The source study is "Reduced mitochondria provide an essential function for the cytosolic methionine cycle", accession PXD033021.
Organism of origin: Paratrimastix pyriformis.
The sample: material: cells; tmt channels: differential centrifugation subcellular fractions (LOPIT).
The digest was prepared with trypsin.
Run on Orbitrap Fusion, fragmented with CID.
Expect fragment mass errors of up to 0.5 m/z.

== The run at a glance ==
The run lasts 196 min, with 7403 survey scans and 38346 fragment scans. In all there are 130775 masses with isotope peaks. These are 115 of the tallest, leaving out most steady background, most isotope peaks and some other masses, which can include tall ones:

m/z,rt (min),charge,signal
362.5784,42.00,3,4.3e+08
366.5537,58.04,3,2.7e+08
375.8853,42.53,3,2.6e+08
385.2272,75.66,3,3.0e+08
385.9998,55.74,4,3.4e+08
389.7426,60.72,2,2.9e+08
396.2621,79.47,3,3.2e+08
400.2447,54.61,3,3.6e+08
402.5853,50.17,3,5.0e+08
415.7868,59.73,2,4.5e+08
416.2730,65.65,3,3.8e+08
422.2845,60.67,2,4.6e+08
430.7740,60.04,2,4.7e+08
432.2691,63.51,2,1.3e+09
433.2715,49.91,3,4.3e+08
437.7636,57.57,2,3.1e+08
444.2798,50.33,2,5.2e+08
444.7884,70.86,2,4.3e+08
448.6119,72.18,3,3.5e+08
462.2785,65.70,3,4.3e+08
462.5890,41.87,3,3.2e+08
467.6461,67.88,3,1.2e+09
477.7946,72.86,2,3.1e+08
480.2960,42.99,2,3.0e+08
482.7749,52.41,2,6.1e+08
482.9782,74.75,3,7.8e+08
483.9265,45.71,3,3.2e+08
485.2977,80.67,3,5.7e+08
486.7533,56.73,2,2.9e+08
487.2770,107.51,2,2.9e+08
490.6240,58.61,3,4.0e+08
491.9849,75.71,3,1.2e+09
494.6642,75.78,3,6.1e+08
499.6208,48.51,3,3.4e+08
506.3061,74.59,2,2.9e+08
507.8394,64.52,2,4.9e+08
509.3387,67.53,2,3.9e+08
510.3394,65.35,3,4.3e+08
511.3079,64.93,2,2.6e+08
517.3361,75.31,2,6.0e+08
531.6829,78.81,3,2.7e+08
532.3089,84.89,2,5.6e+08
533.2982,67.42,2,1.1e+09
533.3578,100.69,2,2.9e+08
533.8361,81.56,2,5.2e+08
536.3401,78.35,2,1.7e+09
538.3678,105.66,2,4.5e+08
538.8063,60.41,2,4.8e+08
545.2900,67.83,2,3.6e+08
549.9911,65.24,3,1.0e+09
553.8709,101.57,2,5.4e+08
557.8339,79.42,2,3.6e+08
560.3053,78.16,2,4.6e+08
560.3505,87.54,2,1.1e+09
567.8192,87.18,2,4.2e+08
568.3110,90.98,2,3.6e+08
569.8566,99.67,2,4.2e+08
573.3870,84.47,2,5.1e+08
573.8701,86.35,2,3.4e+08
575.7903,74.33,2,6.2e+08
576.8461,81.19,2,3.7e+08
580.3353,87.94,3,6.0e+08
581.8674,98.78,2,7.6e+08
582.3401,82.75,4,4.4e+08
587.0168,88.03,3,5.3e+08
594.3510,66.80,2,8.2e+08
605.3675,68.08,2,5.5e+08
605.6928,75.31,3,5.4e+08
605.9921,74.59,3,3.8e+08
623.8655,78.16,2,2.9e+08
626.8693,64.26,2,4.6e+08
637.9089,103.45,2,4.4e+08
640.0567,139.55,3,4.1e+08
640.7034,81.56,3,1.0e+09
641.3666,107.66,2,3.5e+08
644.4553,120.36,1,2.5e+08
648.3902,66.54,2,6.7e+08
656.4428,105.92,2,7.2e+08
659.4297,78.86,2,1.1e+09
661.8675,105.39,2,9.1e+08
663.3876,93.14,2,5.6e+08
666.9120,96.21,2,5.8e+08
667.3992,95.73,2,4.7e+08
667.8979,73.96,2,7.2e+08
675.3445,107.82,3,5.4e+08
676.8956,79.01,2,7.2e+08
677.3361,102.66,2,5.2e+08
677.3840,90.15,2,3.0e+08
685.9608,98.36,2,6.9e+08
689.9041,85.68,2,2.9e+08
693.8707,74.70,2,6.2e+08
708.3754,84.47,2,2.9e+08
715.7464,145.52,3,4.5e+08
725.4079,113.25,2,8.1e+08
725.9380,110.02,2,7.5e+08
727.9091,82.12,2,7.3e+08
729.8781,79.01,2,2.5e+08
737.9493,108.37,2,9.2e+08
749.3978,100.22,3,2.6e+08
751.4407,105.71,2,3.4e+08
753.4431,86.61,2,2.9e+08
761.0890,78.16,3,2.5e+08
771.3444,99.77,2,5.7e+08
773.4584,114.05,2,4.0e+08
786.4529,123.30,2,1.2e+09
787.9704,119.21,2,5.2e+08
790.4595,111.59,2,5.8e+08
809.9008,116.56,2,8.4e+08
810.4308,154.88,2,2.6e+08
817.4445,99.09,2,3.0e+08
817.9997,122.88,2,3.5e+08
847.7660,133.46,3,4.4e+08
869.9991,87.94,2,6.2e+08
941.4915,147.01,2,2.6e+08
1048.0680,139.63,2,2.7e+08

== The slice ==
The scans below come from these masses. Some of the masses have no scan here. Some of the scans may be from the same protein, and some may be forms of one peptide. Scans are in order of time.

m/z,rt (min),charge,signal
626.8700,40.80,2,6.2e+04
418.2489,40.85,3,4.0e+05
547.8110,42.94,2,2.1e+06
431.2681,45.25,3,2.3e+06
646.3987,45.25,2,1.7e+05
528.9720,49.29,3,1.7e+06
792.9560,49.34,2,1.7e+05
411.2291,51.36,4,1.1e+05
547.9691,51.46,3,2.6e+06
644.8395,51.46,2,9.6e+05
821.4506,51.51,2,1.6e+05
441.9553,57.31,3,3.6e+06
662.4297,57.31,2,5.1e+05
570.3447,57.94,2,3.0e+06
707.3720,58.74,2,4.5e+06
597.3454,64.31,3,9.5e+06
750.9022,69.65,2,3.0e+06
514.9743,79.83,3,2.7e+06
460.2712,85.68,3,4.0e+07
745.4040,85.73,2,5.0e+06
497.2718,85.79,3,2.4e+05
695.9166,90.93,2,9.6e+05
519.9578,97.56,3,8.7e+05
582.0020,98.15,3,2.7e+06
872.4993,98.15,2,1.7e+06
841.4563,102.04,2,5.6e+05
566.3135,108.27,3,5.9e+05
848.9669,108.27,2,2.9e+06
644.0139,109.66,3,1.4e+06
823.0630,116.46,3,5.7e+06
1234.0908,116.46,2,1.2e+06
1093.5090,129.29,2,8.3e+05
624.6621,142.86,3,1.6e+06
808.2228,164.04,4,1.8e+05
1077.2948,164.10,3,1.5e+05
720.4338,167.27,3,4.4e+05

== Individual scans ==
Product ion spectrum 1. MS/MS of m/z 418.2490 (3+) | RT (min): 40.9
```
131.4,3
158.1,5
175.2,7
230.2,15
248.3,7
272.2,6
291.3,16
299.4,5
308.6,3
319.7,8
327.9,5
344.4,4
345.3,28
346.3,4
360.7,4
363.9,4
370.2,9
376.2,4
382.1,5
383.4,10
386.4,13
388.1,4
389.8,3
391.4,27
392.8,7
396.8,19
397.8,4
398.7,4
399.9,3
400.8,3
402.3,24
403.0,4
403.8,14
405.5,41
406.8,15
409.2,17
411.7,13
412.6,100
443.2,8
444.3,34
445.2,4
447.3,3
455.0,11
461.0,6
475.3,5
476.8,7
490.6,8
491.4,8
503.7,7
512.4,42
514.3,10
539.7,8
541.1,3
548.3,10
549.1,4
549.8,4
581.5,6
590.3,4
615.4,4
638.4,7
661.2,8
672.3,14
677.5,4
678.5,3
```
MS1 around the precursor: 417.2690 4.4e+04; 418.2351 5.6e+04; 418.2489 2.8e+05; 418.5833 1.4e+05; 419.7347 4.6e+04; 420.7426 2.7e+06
Assignments:
| m/z | ion |
|---|---|
| 175.2 | y1 |
| 291.3 | y5(2+) |
| 344.4 | b1 |
| 345.3 | y3 |
| 370.2 | y7(2+) |
| 405.5 | b6(2+) |
| 412.6 | prec-H2O(3+) |
| 443.2 | b2 |
| 444.3 | y4 |
| 445.2 | y4 M+1 |
| 455.0 | b7(2+) |
| 490.6 | b8(2+) |
| 514.3 | b3 |
| 539.7 | b9(2+) |
| 581.5 | y5 |
| 615.4 | b4 |
| 638.4 | y6 |
| 672.3 | b5 |
Candidate sequences: {"[TMT6plex]-NVATGHVAVR": "almost certain, 99%"}
Source protein: Adhesin domain-containing protein (PAPYR_3723, A0ABQ8UMH5)

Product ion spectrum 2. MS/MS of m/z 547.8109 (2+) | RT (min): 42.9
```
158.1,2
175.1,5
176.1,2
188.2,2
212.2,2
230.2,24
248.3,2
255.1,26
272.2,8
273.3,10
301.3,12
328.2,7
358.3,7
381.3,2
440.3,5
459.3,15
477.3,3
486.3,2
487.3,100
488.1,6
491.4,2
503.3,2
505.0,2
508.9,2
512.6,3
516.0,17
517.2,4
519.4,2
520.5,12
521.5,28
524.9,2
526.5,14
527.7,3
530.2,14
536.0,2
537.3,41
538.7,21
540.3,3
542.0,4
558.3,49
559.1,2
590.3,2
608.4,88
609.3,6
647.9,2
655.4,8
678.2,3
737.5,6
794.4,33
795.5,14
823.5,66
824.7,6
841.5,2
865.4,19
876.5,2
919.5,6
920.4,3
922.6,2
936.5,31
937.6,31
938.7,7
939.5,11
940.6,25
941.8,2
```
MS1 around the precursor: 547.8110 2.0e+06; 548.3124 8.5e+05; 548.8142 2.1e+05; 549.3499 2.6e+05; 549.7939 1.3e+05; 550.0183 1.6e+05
Assignments:
| m/z | ion |
|---|---|
| 158.1 | y1-NH3 |
| 175.1 | y1 |
| 255.1 | y2-NH3 |
| 272.2 | y2 |
| 273.3 | a1 |
| 301.3 | b1 |
| 358.3 | b2 |
| 440.3 | y4 |
| 459.3 | a3 |
| 487.3 | b3 |
| 488.1 | b3 M+1 |
| 519.4 | y5-H2O |
| 537.3 | y5 |
| 538.7 | prec-H2O(2+) |
| 540.3 | b4-H2O |
| 558.3 | b4 |
| 559.1 | b4 M+1 |
| 608.4 | y6 |
| 609.3 | y6 M+1 |
| 655.4 | b5 |
| 737.5 | y7 |
| 794.4 | y8 |
| 795.5 | y8 M+1 |
| 823.5 | b7 |
Candidate sequences: {"[TMT6plex]-AGEAPPAPR": "almost certain, 99%"}
Source protein: Adhesin domain-containing protein (PAPYR_3723, A0ABQ8UMH5)

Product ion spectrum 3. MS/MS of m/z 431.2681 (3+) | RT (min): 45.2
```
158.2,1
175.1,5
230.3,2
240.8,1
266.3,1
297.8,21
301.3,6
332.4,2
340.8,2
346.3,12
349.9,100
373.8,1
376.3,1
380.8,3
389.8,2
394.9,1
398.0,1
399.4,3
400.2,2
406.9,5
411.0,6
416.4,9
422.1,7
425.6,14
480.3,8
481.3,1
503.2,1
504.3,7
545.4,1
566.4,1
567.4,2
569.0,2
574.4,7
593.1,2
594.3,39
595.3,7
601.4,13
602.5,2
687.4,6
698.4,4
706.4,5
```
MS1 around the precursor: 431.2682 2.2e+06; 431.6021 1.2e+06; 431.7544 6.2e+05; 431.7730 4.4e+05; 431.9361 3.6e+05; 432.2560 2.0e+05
Assignments:
| m/z | ion |
|---|---|
| 297.8 | b3(2+) |
| 301.3 | y4(2+) |
| 346.3 | b4(2+) |
| 349.9 | y5(2+) |
| 406.9 | y6(2+) |
| 416.4 | y2-NH3 |
| 425.6 | prec-H2O(3+) |
| 480.3 | b2 |
| 481.3 | b2 M+1 |
| 504.3 | y3 |
| 594.3 | b3 |
| 595.3 | b3 M+1 |
| 601.4 | y4 |
| 602.5 | y4 M+1 |
| 698.4 | y5 |
Candidate sequences: {"[TMT6plex]-LHNPPAGK[TMT6plex]": "almost certain, 99%"}
Source protein: Phosphotransferase (PAPYR_4289, A0ABQ8UK26)

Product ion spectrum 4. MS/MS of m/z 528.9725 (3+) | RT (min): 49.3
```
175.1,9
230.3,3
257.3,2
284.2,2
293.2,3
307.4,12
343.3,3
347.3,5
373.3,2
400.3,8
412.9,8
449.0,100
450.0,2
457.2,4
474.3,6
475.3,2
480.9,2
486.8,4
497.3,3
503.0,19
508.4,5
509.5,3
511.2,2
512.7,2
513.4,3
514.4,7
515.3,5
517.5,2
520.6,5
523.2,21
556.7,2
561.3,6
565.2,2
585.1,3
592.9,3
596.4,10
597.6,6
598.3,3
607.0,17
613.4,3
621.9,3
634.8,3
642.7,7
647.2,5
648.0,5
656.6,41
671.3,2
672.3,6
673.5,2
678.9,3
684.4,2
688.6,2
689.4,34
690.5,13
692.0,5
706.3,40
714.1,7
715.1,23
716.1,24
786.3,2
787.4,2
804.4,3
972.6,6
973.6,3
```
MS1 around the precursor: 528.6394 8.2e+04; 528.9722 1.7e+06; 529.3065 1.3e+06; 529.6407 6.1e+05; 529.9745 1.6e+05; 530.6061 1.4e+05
Assignments:
| m/z | ion |
|---|---|
| 175.1 | y1 |
| 307.4 | b3(2+) |
| 343.3 | b1 |
| 373.3 | y3 |
| 449.0 | b6(2+) |
| 474.3 | y4 |
| 475.3 | y4 M+1 |
| 486.8 | y9(2+) |
| 523.2 | prec-H2O(3+) |
| 561.3 | y5 |
| 596.4 | b3-NH3 |
| 607.0 | b9(2+) |
| 613.4 | b3 |
| 621.9 | y11(2+) |
| 656.6 | b10(2+) |
| 689.4 | y6 |
| 690.5 | y6 M+1 |
| 706.3 | b11(2+) |
| 804.4 | y7 |
| 972.6 | y9 |
| 973.6 | y9 M+1 |
Candidate sequences: {"[TMT6plex]-LNRPADQSTVVR": "almost certain, 99%"}
Source protein: Mon2 C-terminal domain-containing protein (PAPYR_3812, A0ABQ8UMP9)

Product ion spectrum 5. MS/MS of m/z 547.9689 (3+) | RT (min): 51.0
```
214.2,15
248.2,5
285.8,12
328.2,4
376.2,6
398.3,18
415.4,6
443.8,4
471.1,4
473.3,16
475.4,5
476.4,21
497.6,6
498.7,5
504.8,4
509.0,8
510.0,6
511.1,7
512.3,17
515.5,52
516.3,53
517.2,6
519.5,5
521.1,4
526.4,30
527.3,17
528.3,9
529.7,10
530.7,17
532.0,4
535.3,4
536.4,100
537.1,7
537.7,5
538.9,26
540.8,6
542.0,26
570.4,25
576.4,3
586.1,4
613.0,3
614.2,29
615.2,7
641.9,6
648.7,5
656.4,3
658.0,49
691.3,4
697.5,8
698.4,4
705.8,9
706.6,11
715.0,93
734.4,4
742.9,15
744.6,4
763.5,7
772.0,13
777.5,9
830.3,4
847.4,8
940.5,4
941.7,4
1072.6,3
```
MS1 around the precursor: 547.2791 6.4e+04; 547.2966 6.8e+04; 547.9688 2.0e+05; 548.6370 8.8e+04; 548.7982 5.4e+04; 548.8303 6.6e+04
Assignments:
| m/z | ion |
|---|---|
| 214.2 | b2 |
| 285.8 | y3(2+) |
| 328.2 | b3 |
| 376.2 | y1 |
| 398.3 | b4-NH3 or y5(2+) |
| 473.3 | y2 |
| 476.4 | y6(2+) |
| 516.3 | a5 |
| 536.4 | b9(2+) |
| 542.0 | prec-H2O(3+) |
| 570.4 | y3 |
| 614.2 | y8(2+) |
| 658.0 | y9(2+) |
| 691.3 | b6 |
| 715.0 | y10(2+) |
| 772.0 | y11(2+) |
| 777.5 | y5-H2O |
| 847.4 | b7 |
| 1072.6 | b9 |
Candidate sequences: {"VNNSEFRPQPPK[TMT6plex]": "almost certain, 99%"}
Source protein: Ras-related protein Rap-1 (PAPYR_7758, A0ABQ8UHZ1)

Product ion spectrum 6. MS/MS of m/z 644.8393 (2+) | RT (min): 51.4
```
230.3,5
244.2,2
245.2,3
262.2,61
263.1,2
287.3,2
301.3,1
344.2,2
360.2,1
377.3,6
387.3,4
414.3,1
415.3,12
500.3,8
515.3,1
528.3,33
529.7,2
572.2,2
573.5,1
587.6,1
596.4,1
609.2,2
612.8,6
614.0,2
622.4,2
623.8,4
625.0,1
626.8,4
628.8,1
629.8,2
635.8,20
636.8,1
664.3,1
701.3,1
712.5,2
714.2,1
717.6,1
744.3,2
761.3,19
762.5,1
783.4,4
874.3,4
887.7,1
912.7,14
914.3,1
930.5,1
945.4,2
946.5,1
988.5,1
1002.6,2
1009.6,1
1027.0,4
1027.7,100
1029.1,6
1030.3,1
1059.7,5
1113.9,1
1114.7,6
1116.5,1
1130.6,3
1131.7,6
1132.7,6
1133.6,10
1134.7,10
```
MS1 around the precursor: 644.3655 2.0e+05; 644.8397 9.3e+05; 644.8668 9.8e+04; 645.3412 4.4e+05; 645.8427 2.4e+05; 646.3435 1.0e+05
Assignments:
| m/z | ion |
|---|---|
| 244.2 | y2-H2O |
| 245.2 | y2-NH3 |
| 262.2 | y2 |
| 377.3 | y3 |
| 387.3 | a3 |
| 415.3 | b3 |
| 500.3 | a4 |
| 528.3 | b4 |
| 635.8 | prec-H2O(2+) |
| 712.5 | b6 |
| 744.3 | y7-NH3 |
| 761.3 | y7 |
| 783.4 | b7 |
| 874.3 | y8 |
| 912.7 | b8 |
| 945.4 | y9 |
| 946.5 | y9 M+1 |
| 1027.7 | b9 |
| 1114.7 | b10 |
Candidate sequences: {"[TMT6plex]-GGALPSAEDSR": "almost certain, 99%"}
Source protein: Mon2 C-terminal domain-containing protein (PAPYR_3812, A0ABQ8UMP9)

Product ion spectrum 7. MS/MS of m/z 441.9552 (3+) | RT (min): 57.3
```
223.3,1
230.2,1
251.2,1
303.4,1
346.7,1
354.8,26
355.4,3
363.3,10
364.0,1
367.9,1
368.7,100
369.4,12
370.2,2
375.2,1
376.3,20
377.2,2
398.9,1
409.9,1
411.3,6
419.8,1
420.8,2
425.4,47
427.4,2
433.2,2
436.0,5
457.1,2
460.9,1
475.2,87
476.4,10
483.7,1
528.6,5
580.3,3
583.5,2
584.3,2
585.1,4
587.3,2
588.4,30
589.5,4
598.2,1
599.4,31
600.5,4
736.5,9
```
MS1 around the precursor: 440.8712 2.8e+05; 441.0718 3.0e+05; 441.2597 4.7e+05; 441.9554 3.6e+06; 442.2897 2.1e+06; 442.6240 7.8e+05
Assignments:
| m/z | ion |
|---|---|
| 363.3 | y4(2+) |
| 368.7 | b5(2+) |
| 376.3 | y1 |
| 377.2 | y1 M+1 |
| 425.4 | b6(2+) |
| 436.0 | prec-H2O(3+) |
| 475.2 | y2 or b7(2+) |
| 588.4 | y3 |
| 589.5 | y3 M+1 |
| 599.4 | b4 |
| 600.5 | b4 M+1 |
| 736.5 | b5 |
Candidate sequences: {"[TMT6plex]-QVAAHIVK[TMT6plex]": "almost certain, 99%"}
Source protein: Phosphotransferase (PAPYR_4289, A0ABQ8UK26)

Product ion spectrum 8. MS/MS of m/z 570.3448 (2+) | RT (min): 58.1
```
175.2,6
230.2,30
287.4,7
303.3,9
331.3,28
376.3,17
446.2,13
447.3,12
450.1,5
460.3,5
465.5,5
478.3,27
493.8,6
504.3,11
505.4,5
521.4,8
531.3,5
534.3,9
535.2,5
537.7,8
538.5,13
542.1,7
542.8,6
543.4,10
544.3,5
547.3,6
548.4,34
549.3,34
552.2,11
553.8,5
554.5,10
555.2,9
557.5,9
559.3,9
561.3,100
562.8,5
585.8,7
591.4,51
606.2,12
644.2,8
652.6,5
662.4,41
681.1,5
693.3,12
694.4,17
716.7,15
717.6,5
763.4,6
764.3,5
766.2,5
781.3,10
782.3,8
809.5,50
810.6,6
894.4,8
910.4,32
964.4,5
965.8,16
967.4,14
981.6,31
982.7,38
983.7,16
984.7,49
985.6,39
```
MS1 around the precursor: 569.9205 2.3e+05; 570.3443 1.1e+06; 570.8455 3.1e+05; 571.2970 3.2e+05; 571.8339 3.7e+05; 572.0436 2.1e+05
Assignments:
| m/z | ion |
|---|---|
| 303.3 | a1 |
| 331.3 | b1 |
| 376.3 | y1 |
| 447.3 | y2 |
| 460.3 | b2-H2O |
| 478.3 | b2 |
| 521.4 | a3 |
| 531.3 | b3-H2O |
| 534.3 | y3 |
| 549.3 | b3 |
| 561.3 | prec-H2O(2+) |
| 591.4 | y4 |
| 662.4 | y5 |
| 693.3 | b5 |
| 809.5 | y6 |
| 810.6 | y6 M+1 |
Candidate sequences: {"[TMT6plex]-TFAGSAK[TMT6plex]": "highly likely, 90%"}
Source protein: Nitroreductase family protein (PAPYR_36, A0ABQ8UZ55)

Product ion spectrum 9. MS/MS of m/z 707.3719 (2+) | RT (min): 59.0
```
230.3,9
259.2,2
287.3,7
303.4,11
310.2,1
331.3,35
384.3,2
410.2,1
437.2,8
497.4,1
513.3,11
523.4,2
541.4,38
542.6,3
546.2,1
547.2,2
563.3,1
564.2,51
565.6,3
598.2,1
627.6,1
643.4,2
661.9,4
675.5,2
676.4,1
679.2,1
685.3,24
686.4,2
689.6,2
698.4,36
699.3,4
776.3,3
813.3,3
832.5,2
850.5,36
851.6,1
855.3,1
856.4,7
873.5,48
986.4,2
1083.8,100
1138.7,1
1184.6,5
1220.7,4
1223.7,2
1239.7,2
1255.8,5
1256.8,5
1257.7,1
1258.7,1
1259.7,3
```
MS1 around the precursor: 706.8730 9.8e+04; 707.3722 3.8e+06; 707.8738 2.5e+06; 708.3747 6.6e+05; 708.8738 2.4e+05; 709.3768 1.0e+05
Assignments:
| m/z | ion |
|---|---|
| 259.2 | y2-NH3 |
| 303.4 | a1 |
| 331.3 | b1 |
| 410.2 | b2-H2O |
| 437.2 | y7(2+) |
| 513.3 | a3 |
| 523.4 | b3-H2O |
| 541.4 | b3 |
| 564.2 | y4 |
| 698.4 | prec-H2O(2+) |
| 776.3 | y6 |
| 832.5 | b6-H2O |
| 850.5 | b6 |
| 851.6 | b6 M+1 |
| 855.3 | y7-H2O |
| 856.4 | y7-NH3 |
| 873.5 | y7 |
| 1239.7 | b9 |
Candidate sequences: {"[TMT6plex]-TPIPPDC[Carbamidomethyl]QTR": "almost certain, 99%"}
Source protein: S1/P1 Nuclease (PAPYR_6817, A0ABQ8UEG6)

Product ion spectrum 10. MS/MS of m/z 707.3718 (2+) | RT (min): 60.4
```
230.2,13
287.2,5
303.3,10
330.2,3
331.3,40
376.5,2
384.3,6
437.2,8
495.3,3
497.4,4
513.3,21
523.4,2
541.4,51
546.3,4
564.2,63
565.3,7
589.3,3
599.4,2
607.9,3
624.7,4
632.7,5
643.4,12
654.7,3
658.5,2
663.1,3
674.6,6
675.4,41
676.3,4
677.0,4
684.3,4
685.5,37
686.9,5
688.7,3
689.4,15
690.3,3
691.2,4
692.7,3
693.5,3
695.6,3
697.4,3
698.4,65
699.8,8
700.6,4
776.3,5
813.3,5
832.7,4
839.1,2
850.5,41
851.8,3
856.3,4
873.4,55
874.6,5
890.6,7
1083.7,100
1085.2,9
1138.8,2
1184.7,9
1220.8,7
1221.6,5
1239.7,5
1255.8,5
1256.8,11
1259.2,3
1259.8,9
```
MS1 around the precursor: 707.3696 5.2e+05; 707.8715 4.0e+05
Same precursor as scan 9. The peaks in common include scan 9's b1, b3, b6, b9, y4, y6, y7 and y7(2+).
Assignments:
| m/z | ion |
|---|---|
| 303.3 | a1 |
| 331.3 | b1 |
| 437.2 | y7(2+) |
| 513.3 | a3 |
| 523.4 | b3-H2O |
| 541.4 | b3 |
| 546.3 | y4-H2O |
| 564.2 | y4 |
| 565.3 | y4 M+1 |
| 698.4 | prec-H2O(2+) |
| 776.3 | y6 |
| 850.5 | b6 |
| 856.3 | y7-NH3 |
| 873.4 | y7 |
| 874.6 | y7 M+1 |
| 1083.7 | y9 |
| 1239.7 | b9 |
Candidate sequences: {"[TMT6plex]-TPIPPDC[Carbamidomethyl]QTR": "almost certain, 98%"}
Source protein: S1/P1 Nuclease (PAPYR_6817, A0ABQ8UEG6)

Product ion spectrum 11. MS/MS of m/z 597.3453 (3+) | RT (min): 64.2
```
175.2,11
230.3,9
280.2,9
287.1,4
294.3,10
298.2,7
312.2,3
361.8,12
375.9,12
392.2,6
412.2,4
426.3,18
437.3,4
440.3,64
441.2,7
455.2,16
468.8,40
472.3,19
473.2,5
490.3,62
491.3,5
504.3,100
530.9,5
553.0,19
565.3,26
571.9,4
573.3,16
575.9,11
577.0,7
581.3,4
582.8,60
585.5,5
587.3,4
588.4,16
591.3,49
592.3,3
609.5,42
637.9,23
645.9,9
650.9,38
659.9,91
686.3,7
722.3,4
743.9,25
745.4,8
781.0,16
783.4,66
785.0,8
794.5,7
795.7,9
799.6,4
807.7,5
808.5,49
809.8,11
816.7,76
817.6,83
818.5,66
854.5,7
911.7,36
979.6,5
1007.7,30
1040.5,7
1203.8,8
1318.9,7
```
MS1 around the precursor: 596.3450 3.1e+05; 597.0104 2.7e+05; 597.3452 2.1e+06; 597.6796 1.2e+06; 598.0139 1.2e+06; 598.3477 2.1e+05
Assignments:
| m/z | ion |
|---|---|
| 175.2 | y1 |
| 294.3 | b1(2+) |
| 375.9 | b2(2+) |
| 392.2 | y7(2+) |
| 440.3 | b3(2+) |
| 455.2 | y4-NH3 |
| 468.8 | b4(2+) |
| 472.3 | y4 |
| 473.2 | y4 M+1 |
| 504.3 | b5(2+) |
| 553.0 | b6(2+) |
| 573.3 | y5 |
| 587.3 | b1 |
| 591.3 | prec-H2O(3+) |
| 609.5 | b7(2+) |
| 650.9 | b8-H2O(2+) |
| 659.9 | b8(2+) |
| 686.3 | y6 |
| 743.9 | b10(2+) |
| 783.4 | y7 |
| 799.6 | b11-H2O(2+) |
| 808.5 | b11(2+) |
| 854.5 | y8 |
| 911.7 | y9 |
| 979.6 | a5 |
| 1007.7 | b5 |
| 1040.5 | y10 |
| 1203.8 | y11 |
| 1318.9 | b8 |
Candidate sequences: {"[TMT6plex]-K[TMT6plex]YEGAPLTPAER": "almost certain, 99%"}
Source protein: Nitroreductase family protein (PAPYR_36, A0ABQ8UZ55)

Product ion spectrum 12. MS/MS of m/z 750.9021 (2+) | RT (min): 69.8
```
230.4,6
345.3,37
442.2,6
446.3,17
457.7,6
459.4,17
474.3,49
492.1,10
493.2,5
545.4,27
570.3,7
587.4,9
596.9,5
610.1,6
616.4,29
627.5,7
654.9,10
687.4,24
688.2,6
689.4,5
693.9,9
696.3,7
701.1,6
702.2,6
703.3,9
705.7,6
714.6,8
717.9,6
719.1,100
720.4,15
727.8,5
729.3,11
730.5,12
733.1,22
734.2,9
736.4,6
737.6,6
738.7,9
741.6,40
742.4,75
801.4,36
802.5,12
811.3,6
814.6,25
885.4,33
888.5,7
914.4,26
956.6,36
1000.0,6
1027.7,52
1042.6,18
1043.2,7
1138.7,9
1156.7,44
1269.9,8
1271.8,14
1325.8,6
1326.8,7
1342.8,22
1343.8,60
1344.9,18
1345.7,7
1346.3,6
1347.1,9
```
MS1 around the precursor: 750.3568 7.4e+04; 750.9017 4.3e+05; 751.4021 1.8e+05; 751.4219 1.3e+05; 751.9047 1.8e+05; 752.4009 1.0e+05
Assignments:
| m/z | ion |
|---|---|
| 345.3 | y3 or b1 |
| 446.3 | a2 |
| 459.4 | y5 |
| 474.3 | b2 |
| 545.4 | b3 |
| 570.3 | y6-NH3 |
| 587.4 | y6 |
| 616.4 | b4 |
| 687.4 | b5 |
| 688.2 | b5 M+1 |
| 742.4 | prec-H2O(2+) |
| 801.4 | b6 |
| 802.5 | b6 M+1 |
| 814.6 | y8 |
| 885.4 | y9 |
| 914.4 | b7 |
| 956.6 | y10 |
| 1027.7 | y11 |
| 1042.6 | b8 |
| 1138.7 | b10-H2O or y12-H2O |
| 1156.7 | y12 |
| 1269.9 | b11 |
| 1326.8 | b12 |
Candidate sequences: {"[TMT6plex]-DEAAANIQGGLGR": "almost certain, 99%"}
Source protein: SH3 domain-containing protein (PAPYR_3065, A0ABQ8UNQ7)

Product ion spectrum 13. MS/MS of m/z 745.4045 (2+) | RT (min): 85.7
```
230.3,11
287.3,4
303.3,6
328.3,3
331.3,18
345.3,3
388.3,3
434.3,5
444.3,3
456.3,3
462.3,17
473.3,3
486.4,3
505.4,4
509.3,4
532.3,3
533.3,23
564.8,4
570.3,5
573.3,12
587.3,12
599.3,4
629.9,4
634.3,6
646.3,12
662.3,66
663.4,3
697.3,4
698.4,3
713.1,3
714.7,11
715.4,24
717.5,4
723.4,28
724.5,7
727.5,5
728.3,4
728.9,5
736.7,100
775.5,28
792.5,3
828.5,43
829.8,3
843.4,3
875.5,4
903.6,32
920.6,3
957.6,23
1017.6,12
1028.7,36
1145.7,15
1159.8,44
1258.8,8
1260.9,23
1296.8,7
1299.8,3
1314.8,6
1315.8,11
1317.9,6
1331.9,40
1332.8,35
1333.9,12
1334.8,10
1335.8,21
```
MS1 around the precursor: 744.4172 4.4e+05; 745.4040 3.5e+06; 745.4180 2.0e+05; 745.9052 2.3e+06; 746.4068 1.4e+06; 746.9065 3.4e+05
Assignments:
| m/z | ion |
|---|---|
| 303.3 | a1 |
| 328.3 | y3-NH3 |
| 331.3 | b1 |
| 345.3 | y3 |
| 434.3 | a2 |
| 444.3 | b2-H2O |
| 456.3 | y4-NH3 |
| 462.3 | b2 |
| 473.3 | y4 |
| 505.4 | a3 |
| 533.3 | b3 |
| 570.3 | y5-NH3 |
| 587.3 | y5 |
| 662.3 | b4 |
| 663.4 | b4 M+1 |
| 715.4 | y6 |
| 736.7 | prec-H2O(2+) |
| 775.5 | b5 |
| 828.5 | y7 |
| 875.5 | a6 |
| 903.6 | b6 |
| 957.6 | y8 |
| 1017.6 | b7 |
| 1028.7 | y9 |
| 1145.7 | b8 |
| 1159.8 | y10 |
| 1258.8 | b9 |
| 1315.8 | b10 |
Candidate sequences: {"[TMT6plex]-TMAELQNQLGR": "almost certain, 99%"}
Source protein: Adhesin domain-containing protein (PAPYR_3723, A0ABQ8UMH5)

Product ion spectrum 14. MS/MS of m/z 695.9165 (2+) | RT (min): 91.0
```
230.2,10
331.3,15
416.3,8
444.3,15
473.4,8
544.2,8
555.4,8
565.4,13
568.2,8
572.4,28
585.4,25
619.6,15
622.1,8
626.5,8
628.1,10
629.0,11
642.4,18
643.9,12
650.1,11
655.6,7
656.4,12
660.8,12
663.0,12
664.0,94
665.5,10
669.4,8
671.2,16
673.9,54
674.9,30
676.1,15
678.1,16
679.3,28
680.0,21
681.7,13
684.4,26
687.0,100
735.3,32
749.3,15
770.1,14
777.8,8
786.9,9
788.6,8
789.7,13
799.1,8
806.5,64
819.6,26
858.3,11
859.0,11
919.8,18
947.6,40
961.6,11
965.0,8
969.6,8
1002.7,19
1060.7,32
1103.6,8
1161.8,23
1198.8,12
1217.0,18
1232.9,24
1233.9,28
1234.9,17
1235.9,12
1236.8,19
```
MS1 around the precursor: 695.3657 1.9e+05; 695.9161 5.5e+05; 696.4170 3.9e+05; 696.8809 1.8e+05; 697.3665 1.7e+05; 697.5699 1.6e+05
Assignments:
| m/z | ion |
|---|---|
| 331.3 | b1 |
| 444.3 | b2 |
| 555.4 | b3-NH3 |
| 572.4 | b3 |
| 585.4 | y5 |
| 656.4 | y6 |
| 687.0 | prec-H2O(2+) |
| 735.3 | b4 |
| 788.6 | b5-H2O |
| 806.5 | b5 |
| 819.6 | y7 |
| 947.6 | y8 |
| 1002.7 | b7 |
| 1060.7 | y9 |
| 1103.6 | b8 |
| 1198.8 | b9-H2O |
Candidate sequences: {"[TMT6plex]-TIQYAPVTIR": "almost certain, 99%"}
Source protein: Uncharacterized protein (PAPYR_3739, A0ABQ8URN8)

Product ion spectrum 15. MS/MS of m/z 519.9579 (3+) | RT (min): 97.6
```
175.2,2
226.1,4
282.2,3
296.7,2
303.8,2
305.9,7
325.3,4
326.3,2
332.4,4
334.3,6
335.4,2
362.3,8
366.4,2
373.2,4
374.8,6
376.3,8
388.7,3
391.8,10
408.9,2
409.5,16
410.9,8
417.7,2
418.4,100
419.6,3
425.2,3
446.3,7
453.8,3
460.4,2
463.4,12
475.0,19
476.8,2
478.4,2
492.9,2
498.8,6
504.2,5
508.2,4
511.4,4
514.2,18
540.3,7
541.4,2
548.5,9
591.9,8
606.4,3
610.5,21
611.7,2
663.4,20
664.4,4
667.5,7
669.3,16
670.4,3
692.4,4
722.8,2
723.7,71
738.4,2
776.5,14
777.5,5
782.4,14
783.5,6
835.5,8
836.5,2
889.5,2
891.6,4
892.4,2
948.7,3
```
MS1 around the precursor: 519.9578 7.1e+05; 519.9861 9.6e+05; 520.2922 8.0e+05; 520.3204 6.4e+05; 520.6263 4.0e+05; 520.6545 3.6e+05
Assignments:
| m/z | ion |
|---|---|
| 175.2 | y1 |
| 388.7 | b5(2+) |
| 391.8 | y6(2+) |
| 425.2 | y3 |
| 476.8 | y8(2+) |
| 514.2 | prec-H2O(3+) |
| 540.3 | y4 |
| 541.4 | y4 M+1 |
| 606.4 | b3 |
| 663.4 | b4 |
| 664.4 | b4 M+1 |
| 669.3 | y5 |
| 670.4 | y5 M+1 |
| 692.4 | b10(2+) |
| 776.5 | b5 |
| 777.5 | b5 M+1 |
| 782.4 | y6 |
| 783.5 | y6 M+1 |
| 889.5 | b6 |
Candidate sequences: {"[TMT6plex]-TFQGIIEDIHR": "almost certain, 99%"}
Source protein: Phosphotransferase (PAPYR_4289, A0ABQ8UK26)

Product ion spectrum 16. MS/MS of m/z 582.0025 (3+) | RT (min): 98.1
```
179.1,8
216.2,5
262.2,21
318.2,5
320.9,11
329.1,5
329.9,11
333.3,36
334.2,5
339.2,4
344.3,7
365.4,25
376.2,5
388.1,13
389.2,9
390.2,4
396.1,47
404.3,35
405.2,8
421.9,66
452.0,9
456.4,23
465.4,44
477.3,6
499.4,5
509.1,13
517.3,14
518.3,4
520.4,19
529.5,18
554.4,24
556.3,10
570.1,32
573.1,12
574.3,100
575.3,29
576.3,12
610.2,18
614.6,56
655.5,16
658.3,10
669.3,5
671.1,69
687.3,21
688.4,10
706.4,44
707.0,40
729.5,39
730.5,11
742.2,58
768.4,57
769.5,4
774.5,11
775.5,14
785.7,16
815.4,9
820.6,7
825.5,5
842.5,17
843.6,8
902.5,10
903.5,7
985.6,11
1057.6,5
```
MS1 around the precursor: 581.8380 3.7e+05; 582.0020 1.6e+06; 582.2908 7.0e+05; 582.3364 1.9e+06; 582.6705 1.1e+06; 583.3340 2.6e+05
Assignments:
| m/z | ion |
|---|---|
| 262.2 | y2 |
| 329.9 | b5(2+) |
| 333.3 | y3 |
| 344.3 | y7(2+) |
| 365.4 | b6(2+) |
| 404.3 | y4 |
| 405.2 | y4 M+1 |
| 421.9 | b7(2+) |
| 452.0 | y9(2+) |
| 456.4 | b8-H2O(2+) |
| 465.4 | b8(2+) |
| 517.3 | y5 |
| 518.3 | y5 M+1 |
| 520.4 | b9-H2O(2+) |
| 529.5 | b9(2+) |
| 556.3 | y6-H2O |
| 574.3 | y6 |
| 575.3 | y6 M+1 |
| 614.6 | b11(2+) |
| 658.3 | b5 |
| 671.1 | b12(2+) |
| 687.3 | y7 |
| 688.4 | y7 M+1 |
| 706.4 | b13(2+) |
| 729.5 | b6 |
| 730.5 | b6 M+1 |
| 742.2 | b14(2+) |
| 785.7 | b15(2+) |
| 815.4 | y8 |
| 825.5 | b7-NH3 |
| 842.5 | b7 |
| 843.6 | b7 M+1 |
| 902.5 | y9 |
| 903.5 | y9 M+1 |
| 1057.6 | b9 |
Candidate sequences: {"[TMT6plex]-AGQTAALSQLGLAASR": "almost certain, 99%"}
Source protein: S1/P1 Nuclease (PAPYR_6817, A0ABQ8UEG6)

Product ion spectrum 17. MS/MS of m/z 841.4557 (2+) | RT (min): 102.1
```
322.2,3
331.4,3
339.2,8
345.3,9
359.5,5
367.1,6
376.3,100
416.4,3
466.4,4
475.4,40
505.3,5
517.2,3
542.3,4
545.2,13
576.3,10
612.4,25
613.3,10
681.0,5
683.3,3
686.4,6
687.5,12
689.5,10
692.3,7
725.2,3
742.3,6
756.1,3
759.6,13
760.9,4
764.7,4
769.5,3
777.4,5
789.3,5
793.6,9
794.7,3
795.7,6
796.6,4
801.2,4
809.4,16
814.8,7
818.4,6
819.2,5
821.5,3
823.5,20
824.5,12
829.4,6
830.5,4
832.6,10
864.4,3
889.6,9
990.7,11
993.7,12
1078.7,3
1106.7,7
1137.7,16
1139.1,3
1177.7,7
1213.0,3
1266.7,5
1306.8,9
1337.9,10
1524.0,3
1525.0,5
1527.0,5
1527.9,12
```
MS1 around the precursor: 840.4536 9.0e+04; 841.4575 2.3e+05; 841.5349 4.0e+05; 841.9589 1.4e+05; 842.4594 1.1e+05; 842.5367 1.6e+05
Assignments:
| m/z | ion |
|---|---|
| 345.3 | b1 |
| 359.5 | y1-NH3 |
| 376.3 | y1 |
| 416.4 | b2 |
| 505.3 | y2 |
| 517.2 | a3 |
| 545.2 | b3 |
| 576.3 | y3 |
| 689.5 | y4 |
| 692.3 | b4 |
| 793.6 | b5 |
| 794.7 | b5 M+1 |
| 832.6 | prec-H2O(2+) |
| 864.4 | b6 |
| 889.6 | y6 |
| 990.7 | y7 |
| 993.7 | b7 |
| 1078.7 | a8 |
| 1106.7 | b8 |
| 1137.7 | y8 |
| 1177.7 | b9 |
| 1266.7 | y9 |
| 1306.8 | b10 |
| 1337.9 | y10 |
Candidate sequences: {"[TMT6plex]-DAEFTAELAEK[TMT6plex]": "almost certain, 99%"}
Source protein: Uncharacterized protein (PAPYR_9478, A0ABQ8UFC5)

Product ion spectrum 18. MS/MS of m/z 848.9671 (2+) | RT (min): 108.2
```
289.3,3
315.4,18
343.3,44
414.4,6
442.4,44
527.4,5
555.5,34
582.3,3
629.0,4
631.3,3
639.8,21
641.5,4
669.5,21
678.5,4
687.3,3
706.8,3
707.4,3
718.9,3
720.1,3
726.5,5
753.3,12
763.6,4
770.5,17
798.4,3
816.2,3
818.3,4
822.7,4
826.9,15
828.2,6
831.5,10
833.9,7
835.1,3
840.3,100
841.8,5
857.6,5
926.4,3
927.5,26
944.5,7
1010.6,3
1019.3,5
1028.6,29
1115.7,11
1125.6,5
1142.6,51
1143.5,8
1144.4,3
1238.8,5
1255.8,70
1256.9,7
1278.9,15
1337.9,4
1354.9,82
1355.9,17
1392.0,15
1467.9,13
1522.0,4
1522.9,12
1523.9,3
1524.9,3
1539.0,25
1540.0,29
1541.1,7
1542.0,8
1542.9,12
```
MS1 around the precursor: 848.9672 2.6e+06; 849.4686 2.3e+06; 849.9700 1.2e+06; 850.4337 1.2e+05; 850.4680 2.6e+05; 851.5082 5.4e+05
Assignments:
| m/z | ion |
|---|---|
| 289.3 | y2-NH3 |
| 315.4 | a1 |
| 343.3 | b1 |
| 414.4 | a2 |
| 442.4 | b2 |
| 527.4 | a3 |
| 555.5 | b3 |
| 582.3 | y4 |
| 641.5 | a4 |
| 669.5 | b4 |
| 678.5 | y5-H2O |
| 753.3 | y6 |
| 770.5 | b5 |
| 840.3 | prec-H2O(2+) |
| 857.6 | b6 |
| 927.5 | y8 |
| 944.5 | b7 |
| 1010.6 | y9-H2O |
| 1028.6 | y9 |
| 1115.7 | b9 |
| 1125.6 | y10-NH3 |
| 1142.6 | y10 |
| 1143.5 | y10 M+1 |
| 1255.8 | y11 |
| 1256.9 | y11 M+1 |
| 1278.9 | b10 |
| 1354.9 | y12 |
| 1355.9 | y12 M+1 |
| 1392.0 | b11 |
| 1522.9 | b12 |
| 1523.9 | b12 M+1 |
Candidate sequences: {"[TMT6plex]-IVLNTSSGNYLMR": "almost certain, 99%"}
Source protein: Adhesin domain-containing protein (PAPYR_3723, A0ABQ8UMH5)

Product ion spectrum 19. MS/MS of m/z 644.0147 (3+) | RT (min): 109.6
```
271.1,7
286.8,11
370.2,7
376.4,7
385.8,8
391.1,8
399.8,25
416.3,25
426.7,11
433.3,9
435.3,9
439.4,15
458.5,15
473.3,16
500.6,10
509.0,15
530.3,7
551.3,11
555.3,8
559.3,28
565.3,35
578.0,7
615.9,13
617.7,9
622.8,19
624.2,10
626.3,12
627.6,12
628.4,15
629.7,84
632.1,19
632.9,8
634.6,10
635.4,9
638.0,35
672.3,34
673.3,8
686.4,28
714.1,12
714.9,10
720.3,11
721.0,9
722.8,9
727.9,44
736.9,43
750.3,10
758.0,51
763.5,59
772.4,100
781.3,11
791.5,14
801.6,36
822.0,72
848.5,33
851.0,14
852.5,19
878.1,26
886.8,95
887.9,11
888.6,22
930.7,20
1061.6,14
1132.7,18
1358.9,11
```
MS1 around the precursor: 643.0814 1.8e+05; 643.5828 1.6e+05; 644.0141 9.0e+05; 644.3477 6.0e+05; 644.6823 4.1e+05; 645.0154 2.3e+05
Assignments:
| m/z | ion |
|---|---|
| 271.1 | y2-NH3 |
| 286.8 | b3(2+) |
| 370.2 | y3-NH3 |
| 399.8 | b5(2+) |
| 416.3 | b2 |
| 435.3 | b6(2+) |
| 458.5 | y4 |
| 555.3 | b3-NH3 |
| 559.3 | y5 |
| 565.3 | b8(2+) |
| 629.7 | b9(2+) |
| 638.0 | prec-H2O(3+) |
| 672.3 | y6 |
| 673.3 | y6 M+1 |
| 686.4 | b10(2+) |
| 727.9 | b11-H2O(2+) |
| 736.9 | b11(2+) |
| 758.0 | y13(2+) |
| 763.5 | b12-H2O(2+) |
| 772.4 | b12(2+) |
| 801.6 | y7 |
| 822.0 | b13(2+) |
| 852.5 | b6-NH3 |
| 930.7 | y8 |
| 1061.6 | y9 |
| 1132.7 | y10 |
| 1358.9 | y12 |
Candidate sequences: {"[TMT6plex]-ADRPEAMEELTAVLR": "almost certain, 99%"}
Source protein: Uncharacterized protein (PAPYR_3739, A0ABQ8URN8)

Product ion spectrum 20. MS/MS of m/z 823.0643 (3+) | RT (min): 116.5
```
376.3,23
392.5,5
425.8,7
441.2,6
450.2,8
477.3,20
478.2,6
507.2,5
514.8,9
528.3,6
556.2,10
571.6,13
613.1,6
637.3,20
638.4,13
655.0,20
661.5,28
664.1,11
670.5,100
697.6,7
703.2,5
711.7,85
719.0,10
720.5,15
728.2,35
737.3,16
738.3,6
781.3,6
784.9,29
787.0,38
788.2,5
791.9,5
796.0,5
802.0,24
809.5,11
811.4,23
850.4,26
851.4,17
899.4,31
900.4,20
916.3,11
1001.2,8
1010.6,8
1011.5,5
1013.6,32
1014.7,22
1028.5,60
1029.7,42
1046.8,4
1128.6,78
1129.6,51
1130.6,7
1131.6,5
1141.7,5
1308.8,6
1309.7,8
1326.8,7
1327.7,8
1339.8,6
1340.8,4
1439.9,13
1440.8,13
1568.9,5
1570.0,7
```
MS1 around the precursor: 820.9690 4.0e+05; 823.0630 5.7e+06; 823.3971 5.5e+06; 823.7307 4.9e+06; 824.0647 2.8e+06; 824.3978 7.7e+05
Assignments:
| m/z | ion |
|---|---|
| 376.3 | y1 |
| 450.2 | y5(2+) |
| 477.3 | y2 |
| 478.2 | y2 M+1 |
| 514.8 | y6(2+) |
| 571.6 | y7(2+) |
| 637.3 | y3 |
| 655.0 | b10-H2O(2+) |
| 661.5 | y9-H2O(2+) |
| 664.1 | b10(2+) |
| 670.5 | y9(2+) |
| 711.7 | b11-H2O(2+) |
| 719.0 | y10-H2O(2+) |
| 720.5 | b11(2+) |
| 728.2 | y10(2+) |
| 737.3 | b5 |
| 738.3 | b5 M+1 |
| 784.9 | b12(2+) |
| 809.5 | y11(2+) |
| 850.4 | b6 |
| 851.4 | b6 M+1 |
| 899.4 | y5 |
| 900.4 | y5 M+1 |
| 916.3 | b14(2+) |
| 1010.6 | y6-H2O |
| 1013.6 | b7 |
| 1014.7 | b7 M+1 |
| 1028.5 | y6 |
| 1046.8 | b16(2+) |
| 1128.6 | b8 |
| 1129.6 | b8 M+1 |
| 1141.7 | y7 |
| 1308.8 | b10-H2O |
| 1326.8 | b10 |
| 1339.8 | y9 |
| 1340.8 | y9 M+1 |
| 1439.9 | b11 |
| 1440.8 | b11 M+1 |
| 1568.9 | b12 |
Candidate sequences: {"[TMT6plex]-GSFTDIYDPTIEDM[Oxidation]C[Carbamidomethyl]TK[TMT6plex]": "almost certain, 99%"}
Source protein: Ras-related protein Rap-1 (PAPYR_7758, A0ABQ8UHZ1)

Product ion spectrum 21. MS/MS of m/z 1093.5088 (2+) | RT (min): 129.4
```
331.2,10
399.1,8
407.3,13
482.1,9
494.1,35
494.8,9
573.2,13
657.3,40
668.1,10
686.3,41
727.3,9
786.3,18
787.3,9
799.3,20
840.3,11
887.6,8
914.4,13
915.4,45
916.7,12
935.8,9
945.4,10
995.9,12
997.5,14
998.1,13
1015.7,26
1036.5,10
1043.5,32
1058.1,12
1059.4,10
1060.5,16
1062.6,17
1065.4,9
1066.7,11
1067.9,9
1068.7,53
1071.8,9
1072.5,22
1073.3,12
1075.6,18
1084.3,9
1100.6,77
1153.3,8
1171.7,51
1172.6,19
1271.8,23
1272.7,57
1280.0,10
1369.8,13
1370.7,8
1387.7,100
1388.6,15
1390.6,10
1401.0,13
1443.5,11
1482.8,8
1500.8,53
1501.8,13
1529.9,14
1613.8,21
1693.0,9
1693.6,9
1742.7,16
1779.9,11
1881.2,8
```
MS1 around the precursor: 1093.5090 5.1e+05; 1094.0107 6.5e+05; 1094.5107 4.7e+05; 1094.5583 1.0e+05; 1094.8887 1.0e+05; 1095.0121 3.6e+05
Assignments:
| m/z | ion |
|---|---|
| 331.2 | b3 |
| 407.3 | y3 |
| 494.1 | y4 |
| 573.2 | b5 |
| 657.3 | y5 |
| 686.3 | b6 |
| 786.3 | y6 |
| 787.3 | y6 M+1 |
| 799.3 | b7 |
| 914.4 | b8 |
| 915.4 | y7 |
| 997.5 | b9-H2O |
| 1015.7 | b9 |
| 1043.5 | y8 |
| 1058.1 | y18(2+) |
| 1068.7 | b10-H2O |
| 1100.6 | y9 |
| 1171.7 | y10 |
| 1172.6 | y10 M+1 |
| 1271.8 | b12 |
| 1272.7 | y11 |
| 1387.7 | y12 |
| 1388.6 | y12 M+1 |
| 1401.0 | b13 |
| 1482.8 | y13-H2O |
| 1500.8 | y13 |
| 1501.8 | y13 M+1 |
| 1529.9 | b14 |
| 1613.8 | y14 |
| 1693.0 | b15 |
| 1742.7 | y15 |
| 1779.9 | b16 |
| 1881.2 | b17 |
Candidate sequences: {"AC[Carbamidomethyl]VLEILDTAGQEEYSTMR": "almost certain, 99%"}
Source protein: Ras-related protein Rap-1 (PAPYR_7758, A0ABQ8UHZ1)

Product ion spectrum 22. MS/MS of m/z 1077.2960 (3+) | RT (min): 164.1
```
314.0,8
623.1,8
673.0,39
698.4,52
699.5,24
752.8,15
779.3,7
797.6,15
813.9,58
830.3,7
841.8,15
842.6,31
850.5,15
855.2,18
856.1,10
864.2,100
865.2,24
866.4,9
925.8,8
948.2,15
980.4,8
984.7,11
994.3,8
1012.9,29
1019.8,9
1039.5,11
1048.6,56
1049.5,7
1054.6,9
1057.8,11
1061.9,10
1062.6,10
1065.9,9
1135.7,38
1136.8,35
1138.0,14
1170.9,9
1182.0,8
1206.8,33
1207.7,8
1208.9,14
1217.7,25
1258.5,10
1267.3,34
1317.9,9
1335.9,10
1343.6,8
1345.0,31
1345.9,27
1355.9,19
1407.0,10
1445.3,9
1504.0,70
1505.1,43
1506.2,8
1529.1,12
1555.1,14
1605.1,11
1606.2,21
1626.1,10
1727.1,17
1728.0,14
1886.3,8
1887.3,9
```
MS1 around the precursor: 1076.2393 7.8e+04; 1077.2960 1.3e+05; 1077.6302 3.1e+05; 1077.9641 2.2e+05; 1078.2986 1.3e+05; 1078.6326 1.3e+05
Assignments:
| m/z | ion |
|---|---|
| 673.0 | b11(2+) |
| 698.4 | y6 |
| 699.5 | y6 M+1 |
| 752.8 | y15(2+) |
| 797.6 | y7 |
| 813.9 | b14(2+) |
| 855.2 | b15-H2O(2+) |
| 864.2 | b15(2+) |
| 948.2 | b17(2+) |
| 1012.9 | b18(2+) |
| 1048.6 | b19(2+) |
| 1135.7 | y11 |
| 1170.9 | y25(2+) |
| 1182.0 | b22(2+) |
| 1206.8 | y12 |
| 1207.7 | y12 M+1 |
| 1317.9 | y13-H2O |
| 1335.9 | y13 |
| 1345.0 | b11 |
| 1345.9 | b11 M+1 |
| 1407.0 | y14 |
| 1504.0 | y15 |
| 1505.1 | y15 M+1 |
| 1555.1 | b13 |
| 1605.1 | y16 |
| 1626.1 | b14 |
| 1727.1 | b15 |
| 1728.0 | b15 M+1 |
| 1886.3 | y19 |
| 1887.3 | y19 M+1 |
Candidate sequences: {"[TMT6plex]-IFFRPAGAALAPLATPAEAGPLAVPLELAR": "highly likely, 90%"}
Source protein: Nitroreductase family protein (PAPYR_36, A0ABQ8UZ55)

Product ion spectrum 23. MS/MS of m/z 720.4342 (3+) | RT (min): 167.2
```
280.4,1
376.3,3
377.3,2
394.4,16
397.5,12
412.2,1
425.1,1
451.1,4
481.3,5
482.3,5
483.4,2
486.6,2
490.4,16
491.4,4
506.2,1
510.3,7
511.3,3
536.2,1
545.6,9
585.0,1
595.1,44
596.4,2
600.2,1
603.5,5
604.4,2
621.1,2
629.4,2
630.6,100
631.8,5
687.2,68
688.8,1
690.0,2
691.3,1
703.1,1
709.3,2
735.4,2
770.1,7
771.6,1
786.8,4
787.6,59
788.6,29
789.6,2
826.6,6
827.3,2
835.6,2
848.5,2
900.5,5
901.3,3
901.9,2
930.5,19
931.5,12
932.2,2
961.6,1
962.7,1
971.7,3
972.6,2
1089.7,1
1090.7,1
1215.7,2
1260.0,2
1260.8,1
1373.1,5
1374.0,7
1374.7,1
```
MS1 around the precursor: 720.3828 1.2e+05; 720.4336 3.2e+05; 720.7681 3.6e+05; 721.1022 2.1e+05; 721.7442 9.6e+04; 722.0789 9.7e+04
Assignments:
| m/z | ion |
|---|---|
| 376.3 | y1 |
| 394.4 | y5(2+) |
| 481.3 | b6(2+) |
| 490.4 | y2 |
| 491.4 | y2 M+1 |
| 545.6 | b7(2+) |
| 595.1 | b8(2+) |
| 603.5 | y3 |
| 604.4 | y3 M+1 |
| 630.6 | b9(2+) |
| 687.2 | b10(2+) |
| 735.4 | b4 |
| 770.1 | b12-H2O(2+) |
| 787.6 | y5 |
| 788.6 | y5 M+1 |
| 826.6 | b13-H2O(2+) |
| 848.5 | b5 |
| 900.5 | y6 |
| 971.7 | y7 |
| 972.6 | y7 M+1 |
| 1089.7 | b7 |
| 1090.7 | b7 M+1 |
Candidate sequences: {"[TMT6plex]-TFEQLLQVALPSLNK[TMT6plex]": "almost certain, 99%"}
Source protein: Mon2 C-terminal domain-containing protein (PAPYR_3812, A0ABQ8UMP9)

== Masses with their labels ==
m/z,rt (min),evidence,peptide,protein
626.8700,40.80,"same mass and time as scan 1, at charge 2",[TMT6plex]-NVATGHVAVR,Adhesin domain-containing protein (A0ABQ8UMH5)
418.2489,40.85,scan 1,[TMT6plex]-NVATGHVAVR,Adhesin domain-containing protein (A0ABQ8UMH5)
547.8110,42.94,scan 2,[TMT6plex]-AGEAPPAPR,Adhesin domain-containing protein (A0ABQ8UMH5)
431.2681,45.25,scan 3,[TMT6plex]-LHNPPAGK[TMT6plex],Phosphotransferase (A0ABQ8UK26)
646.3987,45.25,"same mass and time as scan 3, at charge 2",[TMT6plex]-LHNPPAGK[TMT6plex],Phosphotransferase (A0ABQ8UK26)
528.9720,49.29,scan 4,[TMT6plex]-LNRPADQSTVVR,Mon2 C-terminal domain-containing protein (A0ABQ8UMP9)
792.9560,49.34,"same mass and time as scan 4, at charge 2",[TMT6plex]-LNRPADQSTVVR,Mon2 C-terminal domain-containing protein (A0ABQ8UMP9)
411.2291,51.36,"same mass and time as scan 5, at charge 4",VNNSEFRPQPPK[TMT6plex],Ras-related protein Rap-1 (A0ABQ8UHZ1)
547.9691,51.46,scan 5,VNNSEFRPQPPK[TMT6plex],Ras-related protein Rap-1 (A0ABQ8UHZ1)
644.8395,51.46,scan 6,[TMT6plex]-GGALPSAEDSR,Mon2 C-terminal domain-containing protein (A0ABQ8UMP9)
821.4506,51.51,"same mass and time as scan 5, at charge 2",VNNSEFRPQPPK[TMT6plex],Ras-related protein Rap-1 (A0ABQ8UHZ1)
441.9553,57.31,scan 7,[TMT6plex]-QVAAHIVK[TMT6plex],Phosphotransferase (A0ABQ8UK26)
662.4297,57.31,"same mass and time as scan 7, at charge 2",[TMT6plex]-QVAAHIVK[TMT6plex],Phosphotransferase (A0ABQ8UK26)
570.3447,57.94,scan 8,[TMT6plex]-TFAGSAK[TMT6plex],Nitroreductase family protein (A0ABQ8UZ55)
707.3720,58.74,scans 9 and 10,[TMT6plex]-TPIPPDC[Carbamidomethyl]QTR,S1/P1 Nuclease (A0ABQ8UEG6)
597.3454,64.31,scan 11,[TMT6plex]-K[TMT6plex]YEGAPLTPAER,Nitroreductase family protein (A0ABQ8UZ55)
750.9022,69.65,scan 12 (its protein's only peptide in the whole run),[TMT6plex]-DEAAANIQGGLGR,SH3 domain-containing protein (A0ABQ8UNQ7) (rests on one peptide)
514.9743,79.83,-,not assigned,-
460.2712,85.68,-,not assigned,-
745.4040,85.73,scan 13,[TMT6plex]-TMAELQNQLGR,Adhesin domain-containing protein (A0ABQ8UMH5)
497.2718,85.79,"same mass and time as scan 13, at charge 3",[TMT6plex]-TMAELQNQLGR,Adhesin domain-containing protein (A0ABQ8UMH5)
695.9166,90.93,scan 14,[TMT6plex]-TIQYAPVTIR,Uncharacterized protein (A0ABQ8URN8)
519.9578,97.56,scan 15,[TMT6plex]-TFQGIIEDIHR,Phosphotransferase (A0ABQ8UK26)
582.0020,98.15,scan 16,[TMT6plex]-AGQTAALSQLGLAASR,S1/P1 Nuclease (A0ABQ8UEG6)
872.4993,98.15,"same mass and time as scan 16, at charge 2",[TMT6plex]-AGQTAALSQLGLAASR,S1/P1 Nuclease (A0ABQ8UEG6)
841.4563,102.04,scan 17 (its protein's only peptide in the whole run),[TMT6plex]-DAEFTAELAEK[TMT6plex],Uncharacterized protein (A0ABQ8UFC5) (rests on one peptide)
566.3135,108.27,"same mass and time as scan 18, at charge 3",[TMT6plex]-IVLNTSSGNYLMR,Adhesin domain-containing protein (A0ABQ8UMH5)
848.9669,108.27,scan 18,[TMT6plex]-IVLNTSSGNYLMR,Adhesin domain-containing protein (A0ABQ8UMH5)
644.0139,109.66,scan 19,[TMT6plex]-ADRPEAMEELTAVLR,Uncharacterized protein (A0ABQ8URN8)
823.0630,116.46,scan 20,[TMT6plex]-GSFTDIYDPTIEDM[Oxidation]C[Carbamidomethyl]TK[TMT6plex],Ras-related protein Rap-1 (A0ABQ8UHZ1)
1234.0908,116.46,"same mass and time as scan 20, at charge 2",[TMT6plex]-GSFTDIYDPTIEDM[Oxidation]C[Carbamidomethyl]TK[TMT6plex],Ras-related protein Rap-1 (A0ABQ8UHZ1)
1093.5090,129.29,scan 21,AC[Carbamidomethyl]VLEILDTAGQEEYSTMR,Ras-related protein Rap-1 (A0ABQ8UHZ1)
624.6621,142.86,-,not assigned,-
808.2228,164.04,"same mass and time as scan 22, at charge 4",[TMT6plex]-IFFRPAGAALAPLATPAEAGPLAVPLELAR,Nitroreductase family protein (A0ABQ8UZ55)
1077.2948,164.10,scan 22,[TMT6plex]-IFFRPAGAALAPLATPAEAGPLAVPLELAR,Nitroreductase family protein (A0ABQ8UZ55)
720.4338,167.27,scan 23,[TMT6plex]-TFEQLLQVALPSLNK[TMT6plex],Mon2 C-terminal domain-containing protein (A0ABQ8UMP9)

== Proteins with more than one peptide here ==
- Scans 1, 2, 13 and 18: 4 peptides of Adhesin domain-containing protein (PAPYR_3723, A0ABQ8UMH5). These scans cover residues 42-54, 286-305 and 319-328 of its 452 residues.
- Scans 3, 7 and 15: 3 peptides of Phosphotransferase (PAPYR_4289, A0ABQ8UK26). These scans cover residues 16-26, 103-110 and 227-234 of its 441 residues.
- Scans 4, 6 and 23: 3 peptides of Mon2 C-terminal domain-containing protein (PAPYR_3812, A0ABQ8UMP9). These scans cover residues 307-318, 549-559 and 587-601 of its 1110 residues.
- Scans 5, 20 and 21: 3 peptides of Ras-related protein Rap-1 (PAPYR_7758, A0ABQ8UHZ1). These scans cover residues 25-41, 49-67 and 166-177 of its 184 residues.
- Scans 8, 11 and 22: 3 peptides of Nitroreductase family protein (PAPYR_36, A0ABQ8UZ55). These scans cover residues 96-107, 234-240 and 247-276 of its 358 residues.
- Scans 9, 10 and 16: 2 peptides of S1/P1 Nuclease (PAPYR_6817, A0ABQ8UEG6). These scans cover residues 124-133 and 272-287 of its 387 residues.
- Scans 14 and 19: 2 peptides of Uncharacterized protein (PAPYR_3739, A0ABQ8URN8). These scans cover residues 705-714 and 1016-1030 of its 1055 residues.